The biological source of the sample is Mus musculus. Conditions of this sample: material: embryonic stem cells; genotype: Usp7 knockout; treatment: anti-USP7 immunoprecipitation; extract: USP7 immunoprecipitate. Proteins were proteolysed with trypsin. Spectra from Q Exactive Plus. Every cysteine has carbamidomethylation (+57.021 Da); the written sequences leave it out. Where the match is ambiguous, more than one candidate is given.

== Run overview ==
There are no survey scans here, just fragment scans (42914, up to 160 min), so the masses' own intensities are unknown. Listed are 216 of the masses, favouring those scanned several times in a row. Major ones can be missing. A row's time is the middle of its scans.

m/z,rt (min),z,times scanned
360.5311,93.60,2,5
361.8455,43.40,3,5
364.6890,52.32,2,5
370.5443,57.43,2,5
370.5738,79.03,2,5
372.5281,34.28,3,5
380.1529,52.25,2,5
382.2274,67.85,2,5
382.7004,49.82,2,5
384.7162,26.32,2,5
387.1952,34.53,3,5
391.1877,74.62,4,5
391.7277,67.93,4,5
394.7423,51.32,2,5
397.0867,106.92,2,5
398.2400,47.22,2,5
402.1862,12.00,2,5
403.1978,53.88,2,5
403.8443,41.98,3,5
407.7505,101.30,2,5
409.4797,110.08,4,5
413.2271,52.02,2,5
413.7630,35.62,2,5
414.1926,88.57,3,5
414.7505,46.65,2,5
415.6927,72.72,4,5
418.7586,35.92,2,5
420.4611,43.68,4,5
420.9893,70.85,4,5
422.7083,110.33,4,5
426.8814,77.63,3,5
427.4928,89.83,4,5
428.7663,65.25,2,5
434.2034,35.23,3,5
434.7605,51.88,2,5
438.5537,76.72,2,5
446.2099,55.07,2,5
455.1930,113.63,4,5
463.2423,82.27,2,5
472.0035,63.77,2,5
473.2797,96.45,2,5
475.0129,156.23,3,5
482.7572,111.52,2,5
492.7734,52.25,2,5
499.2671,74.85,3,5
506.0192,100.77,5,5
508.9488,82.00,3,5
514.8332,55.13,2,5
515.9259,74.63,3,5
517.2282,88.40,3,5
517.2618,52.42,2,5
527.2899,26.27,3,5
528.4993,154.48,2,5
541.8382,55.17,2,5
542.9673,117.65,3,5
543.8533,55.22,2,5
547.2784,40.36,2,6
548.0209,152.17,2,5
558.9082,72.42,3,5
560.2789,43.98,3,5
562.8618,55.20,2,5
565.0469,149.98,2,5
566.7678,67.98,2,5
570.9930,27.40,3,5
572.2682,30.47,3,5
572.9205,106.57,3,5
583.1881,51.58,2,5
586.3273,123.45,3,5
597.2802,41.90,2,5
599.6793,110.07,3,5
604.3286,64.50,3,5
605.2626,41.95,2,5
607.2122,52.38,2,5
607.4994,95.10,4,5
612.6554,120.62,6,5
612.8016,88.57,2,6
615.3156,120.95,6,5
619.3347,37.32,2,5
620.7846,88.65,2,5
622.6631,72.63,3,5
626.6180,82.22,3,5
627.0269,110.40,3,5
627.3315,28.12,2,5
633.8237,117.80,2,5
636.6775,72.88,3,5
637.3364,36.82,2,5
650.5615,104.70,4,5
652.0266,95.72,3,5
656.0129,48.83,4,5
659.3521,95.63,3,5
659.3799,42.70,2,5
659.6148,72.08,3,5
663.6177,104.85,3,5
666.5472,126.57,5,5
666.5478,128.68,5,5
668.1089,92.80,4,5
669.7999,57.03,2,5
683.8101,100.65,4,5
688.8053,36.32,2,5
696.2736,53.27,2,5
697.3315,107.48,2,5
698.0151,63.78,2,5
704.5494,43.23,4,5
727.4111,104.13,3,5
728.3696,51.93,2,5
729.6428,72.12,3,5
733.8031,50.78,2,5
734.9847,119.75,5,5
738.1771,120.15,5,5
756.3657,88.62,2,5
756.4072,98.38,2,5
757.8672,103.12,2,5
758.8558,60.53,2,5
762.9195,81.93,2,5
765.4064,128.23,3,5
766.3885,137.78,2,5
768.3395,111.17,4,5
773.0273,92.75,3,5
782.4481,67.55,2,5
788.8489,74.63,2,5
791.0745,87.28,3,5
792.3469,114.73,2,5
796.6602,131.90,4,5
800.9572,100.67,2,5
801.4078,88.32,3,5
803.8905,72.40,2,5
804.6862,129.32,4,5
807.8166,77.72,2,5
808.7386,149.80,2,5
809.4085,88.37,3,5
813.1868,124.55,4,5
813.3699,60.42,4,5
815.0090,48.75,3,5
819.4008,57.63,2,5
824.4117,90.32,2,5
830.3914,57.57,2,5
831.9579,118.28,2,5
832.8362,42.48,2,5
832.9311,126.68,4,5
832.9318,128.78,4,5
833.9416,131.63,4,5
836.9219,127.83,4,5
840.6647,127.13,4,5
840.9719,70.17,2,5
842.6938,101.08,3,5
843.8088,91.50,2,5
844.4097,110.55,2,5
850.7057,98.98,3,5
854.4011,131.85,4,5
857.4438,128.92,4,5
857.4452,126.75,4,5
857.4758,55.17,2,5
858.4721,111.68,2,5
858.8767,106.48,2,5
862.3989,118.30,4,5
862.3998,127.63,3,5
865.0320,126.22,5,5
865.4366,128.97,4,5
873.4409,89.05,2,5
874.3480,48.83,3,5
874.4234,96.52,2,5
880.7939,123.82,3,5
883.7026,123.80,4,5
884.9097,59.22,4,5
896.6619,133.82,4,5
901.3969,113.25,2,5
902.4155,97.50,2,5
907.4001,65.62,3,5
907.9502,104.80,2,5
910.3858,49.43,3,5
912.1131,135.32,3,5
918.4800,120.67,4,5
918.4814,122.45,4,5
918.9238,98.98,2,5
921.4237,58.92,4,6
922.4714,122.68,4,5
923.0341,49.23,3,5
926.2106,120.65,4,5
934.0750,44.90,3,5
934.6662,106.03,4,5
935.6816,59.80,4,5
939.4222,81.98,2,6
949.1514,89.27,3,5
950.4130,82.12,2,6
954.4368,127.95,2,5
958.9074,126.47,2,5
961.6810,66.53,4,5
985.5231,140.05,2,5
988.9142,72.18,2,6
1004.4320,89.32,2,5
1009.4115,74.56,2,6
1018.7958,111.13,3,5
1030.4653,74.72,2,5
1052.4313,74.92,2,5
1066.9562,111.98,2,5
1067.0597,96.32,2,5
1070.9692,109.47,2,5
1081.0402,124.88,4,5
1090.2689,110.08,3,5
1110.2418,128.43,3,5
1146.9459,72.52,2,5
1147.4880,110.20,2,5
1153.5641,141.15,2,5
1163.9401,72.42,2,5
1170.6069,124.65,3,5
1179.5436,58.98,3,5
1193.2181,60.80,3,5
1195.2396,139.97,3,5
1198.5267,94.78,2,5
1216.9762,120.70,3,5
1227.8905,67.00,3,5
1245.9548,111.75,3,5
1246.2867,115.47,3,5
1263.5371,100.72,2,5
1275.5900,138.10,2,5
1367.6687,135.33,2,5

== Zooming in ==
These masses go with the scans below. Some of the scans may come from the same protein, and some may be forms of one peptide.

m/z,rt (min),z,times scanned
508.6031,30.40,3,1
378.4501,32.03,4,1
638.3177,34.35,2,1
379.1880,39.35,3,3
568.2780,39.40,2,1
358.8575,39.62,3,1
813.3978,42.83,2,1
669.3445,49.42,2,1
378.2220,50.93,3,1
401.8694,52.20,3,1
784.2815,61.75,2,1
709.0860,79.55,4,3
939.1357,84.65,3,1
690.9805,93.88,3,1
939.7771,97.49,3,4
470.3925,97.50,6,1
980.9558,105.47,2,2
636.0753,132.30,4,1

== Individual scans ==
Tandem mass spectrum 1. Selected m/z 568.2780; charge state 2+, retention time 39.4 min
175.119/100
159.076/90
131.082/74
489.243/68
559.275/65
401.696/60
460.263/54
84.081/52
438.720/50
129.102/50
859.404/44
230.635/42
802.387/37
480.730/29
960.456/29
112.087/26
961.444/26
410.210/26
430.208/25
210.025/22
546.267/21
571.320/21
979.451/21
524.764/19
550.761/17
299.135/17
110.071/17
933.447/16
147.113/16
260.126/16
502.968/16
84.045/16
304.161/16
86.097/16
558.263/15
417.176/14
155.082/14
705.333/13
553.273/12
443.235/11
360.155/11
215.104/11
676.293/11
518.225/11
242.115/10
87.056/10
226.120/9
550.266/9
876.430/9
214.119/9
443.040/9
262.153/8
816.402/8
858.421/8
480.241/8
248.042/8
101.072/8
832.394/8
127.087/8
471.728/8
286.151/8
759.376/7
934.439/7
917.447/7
Best match: SATGPFDRER - 99%
From: Tropomodulin-3 (Tmod3, Q9JHJ0)
Peak labels: [(175.12, "y1"), (159.08, "b2"), (131.08, "a2"), (489.24, "y8++"), (559.28, "parent-H2O++"), (401.70, "y6-NH3++"), (460.26, "y3"), (438.72, "y7++"), (859.40, "y7-NH3"), (802.39, "y6-NH3"), (480.73, "y8-NH3++"), (960.46, "y8-NH3"), (112.09, "imm(R-NH3)"), (961.44, "b9"), (410.21, "y6++"), (430.21, "y7-NH3++"), (524.76, "y9++"), (299.14, "b4-H2O"), (933.45, "a9"), (260.13, "b3"), (84.05, "imm(E-H2O)"), (304.16, "y2"), (558.26, "y4-NH3"), (417.18, "internal-GPFD"), (155.08, "internal-GP"), (705.33, "y5-NH3"), (443.24, "y3-NH3"), (360.16, "internal-PFD"), (676.29, "b7"), (242.12, "b3-H2O"), (876.43, "y7"), (858.42, "y7-H2O"), (480.24, "y8-H2O++"), (832.39, "b8"), (127.09, "internal-GP-CO"), (286.15, "y2-H2O")]

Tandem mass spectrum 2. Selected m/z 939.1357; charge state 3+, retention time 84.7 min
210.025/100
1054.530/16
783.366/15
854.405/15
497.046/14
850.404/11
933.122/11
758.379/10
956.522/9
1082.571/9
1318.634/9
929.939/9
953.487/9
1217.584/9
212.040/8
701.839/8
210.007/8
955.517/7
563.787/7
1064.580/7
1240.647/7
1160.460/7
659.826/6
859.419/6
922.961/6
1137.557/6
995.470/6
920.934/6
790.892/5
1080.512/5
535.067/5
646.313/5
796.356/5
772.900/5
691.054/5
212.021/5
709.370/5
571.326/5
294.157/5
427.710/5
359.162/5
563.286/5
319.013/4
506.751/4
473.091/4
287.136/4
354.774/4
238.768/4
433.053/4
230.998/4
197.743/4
Best match: RPLTTSPSLEGTQETYTVAHEENVR - 90%
From: MAPK regulated corepressor interacting protein 2 (Mcrip2, Q9CQB2)
Peak labels: [(1054.53, "y9"), (783.37, "y6"), (854.41, "y7"), (933.12, "parent-H2O+++"), (1082.57, "b10"), (1318.63, "y11"), (953.49, "y8"), (1217.58, "y10"), (1064.58, "b10-H2O"), (1240.65, "b12"), (659.83, "y11++"), (922.96, "b17-H2O++"), (790.89, "b15-H2O++"), (1080.51, "y19++"), (646.31, "y5"), (427.71, "y7++"), (287.14, "internal-GTQ")]

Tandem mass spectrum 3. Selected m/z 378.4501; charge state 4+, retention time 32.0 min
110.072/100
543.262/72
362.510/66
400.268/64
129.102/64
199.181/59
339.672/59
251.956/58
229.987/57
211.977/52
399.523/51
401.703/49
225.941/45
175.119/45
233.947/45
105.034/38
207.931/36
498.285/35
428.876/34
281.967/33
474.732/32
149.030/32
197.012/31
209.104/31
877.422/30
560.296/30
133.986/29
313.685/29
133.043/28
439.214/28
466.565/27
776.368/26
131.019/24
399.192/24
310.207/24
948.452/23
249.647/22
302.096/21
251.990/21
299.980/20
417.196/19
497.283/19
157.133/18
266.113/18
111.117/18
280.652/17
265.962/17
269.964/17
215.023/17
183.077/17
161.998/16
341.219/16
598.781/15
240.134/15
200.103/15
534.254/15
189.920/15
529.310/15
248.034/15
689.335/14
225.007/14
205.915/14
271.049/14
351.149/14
Best match: LLAQHATSECPKR - 99%
From: TNF receptor-associated factor 4 (Traf4, Q61382)
Peak labels: [(110.07, "imm(H)"), (543.26, "y9++"), (362.51, "y9+++"), (400.27, "y3"), (199.18, "a2"), (175.12, "y1"), (428.88, "y11+++"), (474.73, "y8++"), (877.42, "y7"), (560.30, "y4"), (133.04, "imm(C(cam))"), (439.21, "y7++"), (466.57, "y12+++"), (776.37, "y6"), (948.45, "y8"), (280.65, "y4++"), (598.78, "y10-NH3++"), (534.25, "y9-H2O++"), (689.34, "y5")]

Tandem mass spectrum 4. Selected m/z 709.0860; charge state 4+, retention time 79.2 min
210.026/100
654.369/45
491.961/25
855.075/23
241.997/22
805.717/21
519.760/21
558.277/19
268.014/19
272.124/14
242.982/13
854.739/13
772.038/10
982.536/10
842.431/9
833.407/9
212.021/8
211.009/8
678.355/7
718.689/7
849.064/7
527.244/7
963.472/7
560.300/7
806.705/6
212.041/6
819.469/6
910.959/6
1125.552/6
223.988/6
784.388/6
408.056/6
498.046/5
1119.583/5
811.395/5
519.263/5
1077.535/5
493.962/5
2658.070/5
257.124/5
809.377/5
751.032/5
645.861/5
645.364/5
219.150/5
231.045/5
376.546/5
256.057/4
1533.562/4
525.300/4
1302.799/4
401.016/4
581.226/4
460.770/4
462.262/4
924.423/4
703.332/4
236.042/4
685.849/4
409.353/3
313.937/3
Best match: GDVFTCSVM[Oxidation]HEALHNHYTQKSISR - 90%
Peak labels: [(855.08, "y21+++ M+1"), (805.72, "y20+++"), (272.12, "b3"), (854.74, "y21+++"), (772.04, "y19+++"), (982.54, "y8"), (842.43, "y14++"), (718.69, "y18+++"), (560.30, "y9++"), (819.47, "y7"), (910.96, "y15++"), (1119.58, "y9"), (1077.54, "y18++"), (462.26, "y4"), (685.85, "y11++")]

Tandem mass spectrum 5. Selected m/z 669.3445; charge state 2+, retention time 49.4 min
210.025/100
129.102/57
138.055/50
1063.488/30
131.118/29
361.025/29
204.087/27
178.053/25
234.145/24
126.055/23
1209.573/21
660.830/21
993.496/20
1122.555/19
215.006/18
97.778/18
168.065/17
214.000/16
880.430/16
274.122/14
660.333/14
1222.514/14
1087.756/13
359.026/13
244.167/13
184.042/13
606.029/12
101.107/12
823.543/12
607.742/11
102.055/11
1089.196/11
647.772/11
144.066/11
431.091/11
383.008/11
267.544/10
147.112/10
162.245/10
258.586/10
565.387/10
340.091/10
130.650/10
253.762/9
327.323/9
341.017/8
Best match: KSELSEELSTSK - 99%
From: Progesterone immunomodulatory binding factor 1 (Pibf1, E9Q6K3)
Peak labels: [(129.10, "y1-H2O"), (234.15, "y2"), (1209.57, "y11"), (660.83, "parent-NH3++"), (993.50, "y9"), (1122.56, "y10"), (880.43, "y8"), (660.33, "parent-H2O++"), (101.11, "a1"), (102.06, "imm(E)"), (147.11, "y1")]

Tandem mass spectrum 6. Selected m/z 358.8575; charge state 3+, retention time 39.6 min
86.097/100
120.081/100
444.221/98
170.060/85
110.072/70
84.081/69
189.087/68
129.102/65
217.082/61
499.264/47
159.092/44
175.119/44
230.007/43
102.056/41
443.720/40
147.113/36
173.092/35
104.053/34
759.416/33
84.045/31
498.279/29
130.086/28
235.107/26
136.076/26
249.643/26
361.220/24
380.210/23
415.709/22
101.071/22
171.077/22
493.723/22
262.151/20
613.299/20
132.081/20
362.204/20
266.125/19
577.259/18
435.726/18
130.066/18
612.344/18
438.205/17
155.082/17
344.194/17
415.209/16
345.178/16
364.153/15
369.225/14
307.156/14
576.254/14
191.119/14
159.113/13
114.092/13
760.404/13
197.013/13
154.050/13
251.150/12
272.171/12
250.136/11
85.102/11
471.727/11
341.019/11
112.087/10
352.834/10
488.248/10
Best match: VSEFLHQSK - 99%
From: Progesterone immunomodulatory binding factor 1 (Pibf1, E9Q6K3)
Peak labels: [(86.10, "imm(L/I)"), (120.08, "imm(F)"), (110.07, "imm(H)"), (84.08, "imm(K-NH3)"), (129.10, "y1-H2O"), (499.26, "y4"), (102.06, "imm(E)"), (147.11, "y1"), (173.09, "y3-NH3++"), (759.42, "y6"), (84.05, "imm(E-H2O)"), (130.09, "y1-NH3"), (380.21, "y6++"), (101.07, "imm(Q)"), (362.20, "y3"), (435.73, "y7-H2O++"), (612.34, "y5"), (344.19, "y3-H2O"), (345.18, "y3-NH3"), (364.15, "internal-SEF"), (159.11, "a2"), (250.14, "y4++"), (488.25, "y8++")]

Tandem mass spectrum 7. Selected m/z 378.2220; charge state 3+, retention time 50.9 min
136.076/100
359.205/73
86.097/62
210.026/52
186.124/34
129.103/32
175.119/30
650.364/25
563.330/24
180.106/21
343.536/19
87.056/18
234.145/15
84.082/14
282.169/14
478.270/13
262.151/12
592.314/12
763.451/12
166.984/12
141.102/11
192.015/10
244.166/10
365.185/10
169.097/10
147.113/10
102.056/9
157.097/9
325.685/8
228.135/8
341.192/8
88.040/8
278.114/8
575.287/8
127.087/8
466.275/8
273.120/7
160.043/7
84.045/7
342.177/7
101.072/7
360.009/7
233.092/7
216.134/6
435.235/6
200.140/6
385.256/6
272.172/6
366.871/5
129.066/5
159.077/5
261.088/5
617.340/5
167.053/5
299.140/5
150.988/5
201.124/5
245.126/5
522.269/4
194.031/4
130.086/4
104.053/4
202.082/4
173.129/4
Best match: NVGVISPYRK - 99%
From: Putative helicase MOV-10 (Mov10, P23249)
Peak labels: [(136.08, "imm(Y)"), (86.10, "imm(L/I)"), (186.12, "a2"), (129.10, "y1-H2O"), (650.36, "y5"), (563.33, "y4"), (87.06, "a1"), (84.08, "imm(K-NH3)"), (282.17, "y4++"), (763.45, "y6"), (147.11, "y1"), (325.69, "y5++"), (466.28, "y3"), (130.09, "y1-NH3")]

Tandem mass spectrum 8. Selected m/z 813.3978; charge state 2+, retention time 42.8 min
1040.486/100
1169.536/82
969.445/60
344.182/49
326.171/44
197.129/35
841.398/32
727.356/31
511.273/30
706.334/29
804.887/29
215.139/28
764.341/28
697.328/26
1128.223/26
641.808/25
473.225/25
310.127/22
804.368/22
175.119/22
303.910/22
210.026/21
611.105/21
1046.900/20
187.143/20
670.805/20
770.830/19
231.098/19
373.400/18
Best match: ITELEAQNSEHQAR - 99%
From: Progesterone immunomodulatory binding factor 1 (Pibf1, E9Q6K3)
Peak labels: [(1040.49, "y9"), (1169.54, "y10"), (969.45, "y8"), (344.18, "b3"), (326.17, "b3-H2O"), (197.13, "b2-H2O"), (841.40, "y7"), (727.36, "y6"), (511.27, "y4"), (706.33, "y12++"), (804.89, "parent-NH3++"), (215.14, "b2"), (697.33, "y12-H2O++"), (641.81, "y11++"), (473.23, "internal-TELE"), (175.12, "y1"), (187.14, "a2"), (231.10, "internal-TE")]

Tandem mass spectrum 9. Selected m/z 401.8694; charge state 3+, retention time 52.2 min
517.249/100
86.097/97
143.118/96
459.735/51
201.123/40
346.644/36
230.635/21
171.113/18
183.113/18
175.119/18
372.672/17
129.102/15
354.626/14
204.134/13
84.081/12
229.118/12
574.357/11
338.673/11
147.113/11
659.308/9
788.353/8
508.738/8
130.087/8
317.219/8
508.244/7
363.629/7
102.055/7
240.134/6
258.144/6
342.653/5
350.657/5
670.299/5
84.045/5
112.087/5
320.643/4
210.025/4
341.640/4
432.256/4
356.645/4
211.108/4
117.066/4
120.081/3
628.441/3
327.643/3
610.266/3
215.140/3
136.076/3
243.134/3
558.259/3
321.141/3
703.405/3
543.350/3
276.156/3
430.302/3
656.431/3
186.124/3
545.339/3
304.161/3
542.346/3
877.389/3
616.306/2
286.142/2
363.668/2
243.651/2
Best match: GLDLETDRER - 99%
From: Putative helicase MOV-10 (Mov10, P23249)
Peak labels: [(517.25, "y8++"), (86.10, "imm(L/I)"), (143.12, "a2"), (459.74, "y7++"), (201.12, "internal-LD-CO"), (230.64, "y3++"), (171.11, "b2"), (175.12, "y1"), (229.12, "internal-LD"), (338.67, "y5++"), (659.31, "y5-NH3"), (788.35, "y6-NH3"), (508.74, "y8-NH3++"), (508.24, "y8-H2O++"), (102.06, "imm(E)"), (258.14, "a3"), (84.05, "imm(E-H2O)"), (112.09, "imm(R-NH3)"), (215.14, "internal-LE-CO"), (243.13, "internal-LE"), (558.26, "y4-NH3"), (304.16, "y2"), (286.14, "b3")]

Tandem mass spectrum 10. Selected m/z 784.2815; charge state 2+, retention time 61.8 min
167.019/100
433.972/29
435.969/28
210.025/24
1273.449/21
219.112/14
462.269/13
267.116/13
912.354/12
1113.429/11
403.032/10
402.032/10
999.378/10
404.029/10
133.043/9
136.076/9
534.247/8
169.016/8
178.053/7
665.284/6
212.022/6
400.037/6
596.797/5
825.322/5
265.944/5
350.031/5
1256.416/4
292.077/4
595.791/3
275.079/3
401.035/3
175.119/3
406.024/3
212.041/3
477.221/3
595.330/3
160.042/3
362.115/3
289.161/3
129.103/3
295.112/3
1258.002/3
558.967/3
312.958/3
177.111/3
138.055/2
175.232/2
Best match: YMCNSSCMGGMNR - 99%
From: Cellular tumor antigen p53 (Tp53, P02340)
Peak labels: [(1273.45, "y11"), (267.12, "a2"), (912.35, "y8"), (1113.43, "y10"), (999.38, "y9"), (133.04, "imm(C(cam))"), (136.08, "imm(Y)"), (534.25, "y5"), (665.28, "y6"), (825.32, "y7"), (1256.42, "y11-NH3"), (175.12, "y1"), (477.22, "y4"), (362.12, "internal-CNS"), (289.16, "y2"), (295.11, "b2")]

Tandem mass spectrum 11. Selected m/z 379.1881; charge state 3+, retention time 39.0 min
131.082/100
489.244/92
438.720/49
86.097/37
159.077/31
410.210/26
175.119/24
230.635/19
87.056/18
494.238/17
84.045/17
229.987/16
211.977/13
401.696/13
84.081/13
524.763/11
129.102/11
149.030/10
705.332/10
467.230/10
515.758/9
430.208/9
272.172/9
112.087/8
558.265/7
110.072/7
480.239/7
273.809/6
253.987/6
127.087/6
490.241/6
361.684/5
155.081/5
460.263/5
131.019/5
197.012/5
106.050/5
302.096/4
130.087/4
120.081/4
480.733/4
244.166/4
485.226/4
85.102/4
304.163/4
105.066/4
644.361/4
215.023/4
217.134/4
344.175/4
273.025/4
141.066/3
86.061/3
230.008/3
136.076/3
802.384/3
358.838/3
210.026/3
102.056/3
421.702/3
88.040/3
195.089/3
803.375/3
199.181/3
The same neutral mass as scan 1, in a different charge state and at about the same time. Recurring here: that scan's b2, y1, y2, y3, y6++, y7++, y8++ and y9++.
Best match: SATGPFDRER - 99%
From: Tropomodulin-3 (Tmod3, Q9JHJ0)
Peak labels: [(131.08, "a2"), (489.24, "y8++"), (438.72, "y7++"), (159.08, "b2"), (410.21, "y6++"), (175.12, "y1"), (230.64, "y3++"), (84.05, "imm(E-H2O)"), (401.70, "y6-NH3++"), (524.76, "y9++"), (705.33, "y5-NH3"), (515.76, "y9-H2O++"), (430.21, "y7-NH3++"), (112.09, "imm(R-NH3)"), (558.27, "y4-NH3"), (480.24, "y8-H2O++"), (127.09, "internal-GP-CO"), (361.68, "y5++"), (155.08, "internal-GP"), (460.26, "y3"), (120.08, "imm(F)"), (480.73, "y8-NH3++"), (304.16, "y2"), (141.07, "b2-H2O"), (802.38, "y6-NH3"), (102.06, "imm(E)"), (88.04, "imm(D)")]

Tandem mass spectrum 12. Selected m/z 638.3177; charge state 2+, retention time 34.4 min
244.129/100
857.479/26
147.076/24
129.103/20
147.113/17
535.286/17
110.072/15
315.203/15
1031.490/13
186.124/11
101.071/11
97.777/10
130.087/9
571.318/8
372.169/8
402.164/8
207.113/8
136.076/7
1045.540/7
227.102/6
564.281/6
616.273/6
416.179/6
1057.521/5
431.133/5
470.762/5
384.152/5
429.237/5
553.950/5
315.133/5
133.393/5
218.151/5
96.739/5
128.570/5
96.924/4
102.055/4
Best match: none found

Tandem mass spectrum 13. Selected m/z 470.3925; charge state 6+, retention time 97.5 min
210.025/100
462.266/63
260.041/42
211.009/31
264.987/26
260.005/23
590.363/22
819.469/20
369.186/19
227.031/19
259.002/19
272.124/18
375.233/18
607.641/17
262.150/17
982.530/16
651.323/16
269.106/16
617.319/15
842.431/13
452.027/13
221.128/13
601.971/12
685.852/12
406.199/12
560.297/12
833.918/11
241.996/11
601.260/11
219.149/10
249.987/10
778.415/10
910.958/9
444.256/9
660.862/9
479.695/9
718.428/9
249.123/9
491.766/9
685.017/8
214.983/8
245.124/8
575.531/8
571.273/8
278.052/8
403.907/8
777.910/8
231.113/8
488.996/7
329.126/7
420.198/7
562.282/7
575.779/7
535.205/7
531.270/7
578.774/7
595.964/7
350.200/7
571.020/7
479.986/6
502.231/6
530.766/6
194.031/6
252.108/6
Compared with scan 4, this peptide measures about 16.00 Da lighter. Shared peaks include scan 4's b3, y4, y7, y8, y9++, y11++, y14++ and y15++.
Best match: GDVFTCSVMHEALHNHYTQKSISR - 99%
Peak labels: [(462.27, "y4"), (590.36, "y5"), (819.47, "y7"), (272.12, "b3"), (375.23, "y3"), (607.64, "y15+++"), (262.15, "y2"), (982.53, "y8"), (651.32, "y16+++"), (617.32, "y10++"), (842.43, "y14++"), (685.85, "y11++"), (560.30, "y9++"), (833.92, "y14-NH3++"), (778.42, "y13++ M+1"), (910.96, "y15++"), (444.26, "y4-H2O"), (718.43, "y6"), (491.77, "y8++"), (245.12, "y2-NH3"), (777.91, "y13++"), (502.23, "b5-H2O")]

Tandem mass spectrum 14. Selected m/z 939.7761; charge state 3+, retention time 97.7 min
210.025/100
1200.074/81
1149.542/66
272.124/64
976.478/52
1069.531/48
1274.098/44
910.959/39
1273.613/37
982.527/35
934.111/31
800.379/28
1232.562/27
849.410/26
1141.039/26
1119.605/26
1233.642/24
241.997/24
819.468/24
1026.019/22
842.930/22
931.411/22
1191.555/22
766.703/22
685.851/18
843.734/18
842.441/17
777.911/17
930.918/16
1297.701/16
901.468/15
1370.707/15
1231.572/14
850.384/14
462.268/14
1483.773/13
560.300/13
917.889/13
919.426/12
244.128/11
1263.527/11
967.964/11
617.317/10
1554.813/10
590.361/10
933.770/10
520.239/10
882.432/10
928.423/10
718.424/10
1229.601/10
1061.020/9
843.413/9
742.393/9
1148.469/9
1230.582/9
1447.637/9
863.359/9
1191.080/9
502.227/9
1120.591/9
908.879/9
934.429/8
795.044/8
Same neutral mass as scan 13, in a different charge state and at about the same time. Recurring here: scan 13's y7, y8, y9++, y10++, y11++, y13++, y14++ and y15++.
Best match: GDVFTCSVMHEALHNHYTQKSISR - 99%
Peak labels: [(1200.07, "y20++"), (1149.54, "y19++"), (272.12, "b3"), (976.48, "y16++"), (1069.53, "y18++"), (910.96, "y15++"), (1273.61, "y21++"), (982.53, "y8"), (934.11, "parent-NH3+++"), (849.41, "y21+++"), (1141.04, "y19-NH3++"), (1119.61, "y9"), (1233.64, "y10"), (819.47, "y7"), (1026.02, "y17++"), (1191.56, "y20-NH3++"), (685.85, "y11++"), (842.44, "y14++"), (777.91, "y13++"), (1370.71, "y11"), (462.27, "y4"), (1483.77, "y12"), (560.30, "y9++"), (244.13, "a3"), (1263.53, "b11"), (967.96, "y16-NH3++"), (617.32, "y10++"), (1554.81, "y13"), (590.36, "y5"), (933.77, "parent-H2O+++"), (520.24, "b5"), (882.43, "y22+++"), (718.42, "y6"), (1061.02, "y18-NH3++"), (742.39, "y12++"), (1447.64, "b13"), (1191.08, "y20-H2O++"), (502.23, "b5-H2O")]

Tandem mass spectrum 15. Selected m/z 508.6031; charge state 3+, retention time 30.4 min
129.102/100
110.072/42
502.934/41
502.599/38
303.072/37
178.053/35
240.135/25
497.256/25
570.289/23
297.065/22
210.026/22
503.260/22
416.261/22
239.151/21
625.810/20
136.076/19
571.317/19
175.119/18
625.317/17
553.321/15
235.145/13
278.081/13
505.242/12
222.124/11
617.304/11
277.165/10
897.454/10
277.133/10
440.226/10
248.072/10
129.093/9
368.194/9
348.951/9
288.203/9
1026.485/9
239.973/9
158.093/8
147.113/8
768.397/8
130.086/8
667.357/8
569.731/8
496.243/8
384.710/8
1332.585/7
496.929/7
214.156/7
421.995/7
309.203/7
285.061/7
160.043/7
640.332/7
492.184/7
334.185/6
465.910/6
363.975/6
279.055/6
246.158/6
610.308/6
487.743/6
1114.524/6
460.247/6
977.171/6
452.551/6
Best match: QKQLEETNHQLR - 99%
From: Progesterone immunomodulatory binding factor 1 (Pibf1, E9Q6K3)
Peak labels: [(110.07, "imm(H)"), (502.93, "parent-NH3+++"), (502.60, "parent-H2O+++"), (240.14, "b2-NH3"), (570.29, "y9++"), (416.26, "y3"), (239.15, "b2-H2O"), (625.81, "y10-NH3++"), (175.12, "y1"), (625.32, "y10-H2O++"), (553.32, "y4"), (505.24, "y8-NH3++"), (277.17, "y4++"), (897.45, "y7"), (440.23, "y7-H2O++"), (368.19, "b3-NH3"), (288.20, "y2"), (1026.49, "y8"), (158.09, "y1-NH3"), (768.40, "y6"), (667.36, "y5"), (384.71, "y6++"), (334.19, "y5++"), (610.31, "b5-NH3")]

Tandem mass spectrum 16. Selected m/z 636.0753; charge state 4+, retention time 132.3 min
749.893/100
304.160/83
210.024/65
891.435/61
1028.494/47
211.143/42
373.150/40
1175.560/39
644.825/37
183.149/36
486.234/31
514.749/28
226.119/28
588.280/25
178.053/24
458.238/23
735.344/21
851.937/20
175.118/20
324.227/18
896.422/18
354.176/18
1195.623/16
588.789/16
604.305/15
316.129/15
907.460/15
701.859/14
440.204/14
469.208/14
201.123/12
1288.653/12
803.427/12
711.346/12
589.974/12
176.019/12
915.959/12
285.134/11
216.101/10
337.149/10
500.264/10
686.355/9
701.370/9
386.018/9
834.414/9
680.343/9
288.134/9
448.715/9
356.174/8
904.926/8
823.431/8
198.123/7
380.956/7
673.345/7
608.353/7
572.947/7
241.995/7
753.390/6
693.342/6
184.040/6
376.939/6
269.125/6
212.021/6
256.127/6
Best match: WEGLPQQGFPIIFHGVMGKDER - 99%
From: Putative helicase MOV-10 (Mov10, P23249)
Peak labels: [(749.89, "y13++"), (304.16, "y2"), (891.44, "y8"), (1028.49, "y9"), (211.14, "internal-LP"), (373.15, "b3"), (1175.56, "y10"), (644.83, "y11++"), (183.15, "internal-LP-CO"), (486.23, "b4"), (514.75, "y9++"), (226.12, "internal-PQ"), (588.28, "y10++"), (458.24, "a4"), (735.34, "y6"), (851.94, "y15++"), (175.12, "y1"), (324.23, "internal-PII"), (896.42, "b8"), (354.18, "internal-PQQ"), (604.31, "y5"), (316.13, "b2"), (907.46, "y16-NH3++"), (1288.65, "y11"), (711.35, "b6"), (915.96, "y16++"), (285.13, "internal-FH"), (500.26, "y13+++"), (701.37, "y12++"), (834.41, "y7"), (288.13, "a2"), (823.43, "y14++"), (198.12, "internal-PQ-CO"), (608.35, "internal-PIIFH"), (693.34, "b6-H2O")]

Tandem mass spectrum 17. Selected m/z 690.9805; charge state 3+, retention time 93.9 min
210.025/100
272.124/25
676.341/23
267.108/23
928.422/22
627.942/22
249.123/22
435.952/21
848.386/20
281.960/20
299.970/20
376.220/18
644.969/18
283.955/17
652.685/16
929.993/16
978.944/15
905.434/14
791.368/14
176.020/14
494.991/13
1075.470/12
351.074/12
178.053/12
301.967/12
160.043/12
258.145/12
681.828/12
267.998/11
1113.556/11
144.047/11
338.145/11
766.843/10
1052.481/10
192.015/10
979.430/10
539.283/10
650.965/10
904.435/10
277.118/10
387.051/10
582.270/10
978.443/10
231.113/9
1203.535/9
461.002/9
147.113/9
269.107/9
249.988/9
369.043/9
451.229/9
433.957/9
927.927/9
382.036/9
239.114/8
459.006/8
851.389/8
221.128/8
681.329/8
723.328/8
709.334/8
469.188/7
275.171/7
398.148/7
Best match: EFVYDTIQSHQYQCPR - 99%
From: TNF receptor-associated factor 4 (Traf4, Q61382)
Peak labels: [(272.12, "y4-NH3++"), (249.12, "a2"), (848.39, "y13++"), (1075.47, "y8"), (766.84, "y12++"), (979.43, "b8-NH3"), (277.12, "b2"), (978.44, "b8-H2O"), (1203.54, "y9"), (851.39, "y6"), (723.33, "y5"), (709.33, "y11++")]

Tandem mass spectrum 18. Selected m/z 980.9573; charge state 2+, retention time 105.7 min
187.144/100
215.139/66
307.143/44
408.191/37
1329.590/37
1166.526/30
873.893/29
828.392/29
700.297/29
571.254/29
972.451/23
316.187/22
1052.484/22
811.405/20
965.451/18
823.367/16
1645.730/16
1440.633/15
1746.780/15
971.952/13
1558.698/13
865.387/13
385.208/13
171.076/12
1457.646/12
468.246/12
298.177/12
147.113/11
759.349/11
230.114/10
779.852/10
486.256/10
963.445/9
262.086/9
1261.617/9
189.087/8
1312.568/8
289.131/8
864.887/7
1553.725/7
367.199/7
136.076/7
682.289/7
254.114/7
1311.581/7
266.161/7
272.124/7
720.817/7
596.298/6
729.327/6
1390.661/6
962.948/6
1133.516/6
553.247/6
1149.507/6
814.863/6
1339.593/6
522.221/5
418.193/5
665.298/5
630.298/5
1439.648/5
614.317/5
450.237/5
Best match: TLTSTQYNSHKEYTCK - 99%
Peak labels: [(187.14, "a2"), (215.14, "b2"), (307.14, "y2"), (408.19, "y3"), (1329.59, "y10"), (1166.53, "y9"), (873.89, "y14++"), (828.39, "y6"), (700.30, "y5"), (571.25, "y4"), (972.45, "parent-NH3++"), (316.19, "b3"), (1052.48, "y8"), (965.45, "y7"), (823.37, "y13++"), (1645.73, "y13"), (1440.63, "y11-NH3"), (1746.78, "y14"), (971.95, "parent-H2O++"), (1558.70, "y12"), (865.39, "y14-H2O++ M+1"), (385.21, "b4-H2O"), (171.08, "internal-TS-H2O"), (1457.65, "y11"), (298.18, "b3-H2O"), (147.11, "y1"), (230.11, "internal-TQ"), (779.85, "y12++"), (486.26, "b5-H2O"), (262.09, "internal-TC"), (1261.62, "b11"), (189.09, "internal-TS"), (1312.57, "y10-NH3"), (289.13, "y2-H2O"), (864.89, "y14-H2O++"), (1553.73, "b13"), (136.08, "imm(Y)"), (682.29, "y5-H2O"), (1311.58, "y10-H2O"), (266.16, "internal-HK"), (720.82, "y11-NH3++"), (729.33, "y11++"), (1390.66, "b12"), (1133.52, "b10"), (553.25, "y4-H2O"), (1149.51, "y9-NH3"), (418.19, "internal-TSTQ"), (665.30, "y10++"), (1439.65, "y11-H2O"), (614.32, "b6-H2O")]

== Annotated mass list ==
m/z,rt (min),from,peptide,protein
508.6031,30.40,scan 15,QKQLEETNHQLR,Pibf1
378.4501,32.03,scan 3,LLAQHATSECPKR,Traf4
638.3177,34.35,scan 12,not assigned,-
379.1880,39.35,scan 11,SATGPFDRER,Tmod3
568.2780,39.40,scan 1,SATGPFDRER,Tmod3
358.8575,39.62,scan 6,VSEFLHQSK,Pibf1
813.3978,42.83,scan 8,ITELEAQNSEHQAR,Pibf1
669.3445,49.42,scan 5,KSELSEELSTSK,Pibf1
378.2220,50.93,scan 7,NVGVISPYRK,Mov10
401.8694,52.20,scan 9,GLDLETDRER,Mov10
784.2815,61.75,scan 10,YMCNSSCMGGMNR,Tp53
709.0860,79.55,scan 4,GDVFTCSVM[Oxidation]HEALHNHYTQKSISR,-
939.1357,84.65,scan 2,RPLTTSPSLEGTQETYTVAHEENVR,Mcrip2
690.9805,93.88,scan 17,EFVYDTIQSHQYQCPR,Traf4
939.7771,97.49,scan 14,GDVFTCSVMHEALHNHYTQKSISR,-
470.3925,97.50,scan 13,GDVFTCSVMHEALHNHYTQKSISR,-
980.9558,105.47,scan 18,TLTSTQYNSHKEYTCK,-
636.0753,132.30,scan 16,WEGLPQQGFPIIFHGVMGKDER,Mov10

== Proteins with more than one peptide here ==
- Scans 3 and 17: 2 peptides of TNF receptor-associated factor 4 (Traf4, Q61382). These scans cover residues 179-191 and 201-216 of its 470 residues.
- Scans 5, 6, 8 and 15: 4 peptides of Progesterone immunomodulatory binding factor 1 (Pibf1, E9Q6K3). These scans cover residues 135-146, 205-216, 453-461 and 513-526 of its 756 residues.
- Scans 7, 9 and 16: 3 peptides of Putative helicase MOV-10 (Mov10, P23249). These scans cover residues 25-34, 767-788 and 827-836 of its 1004 residues.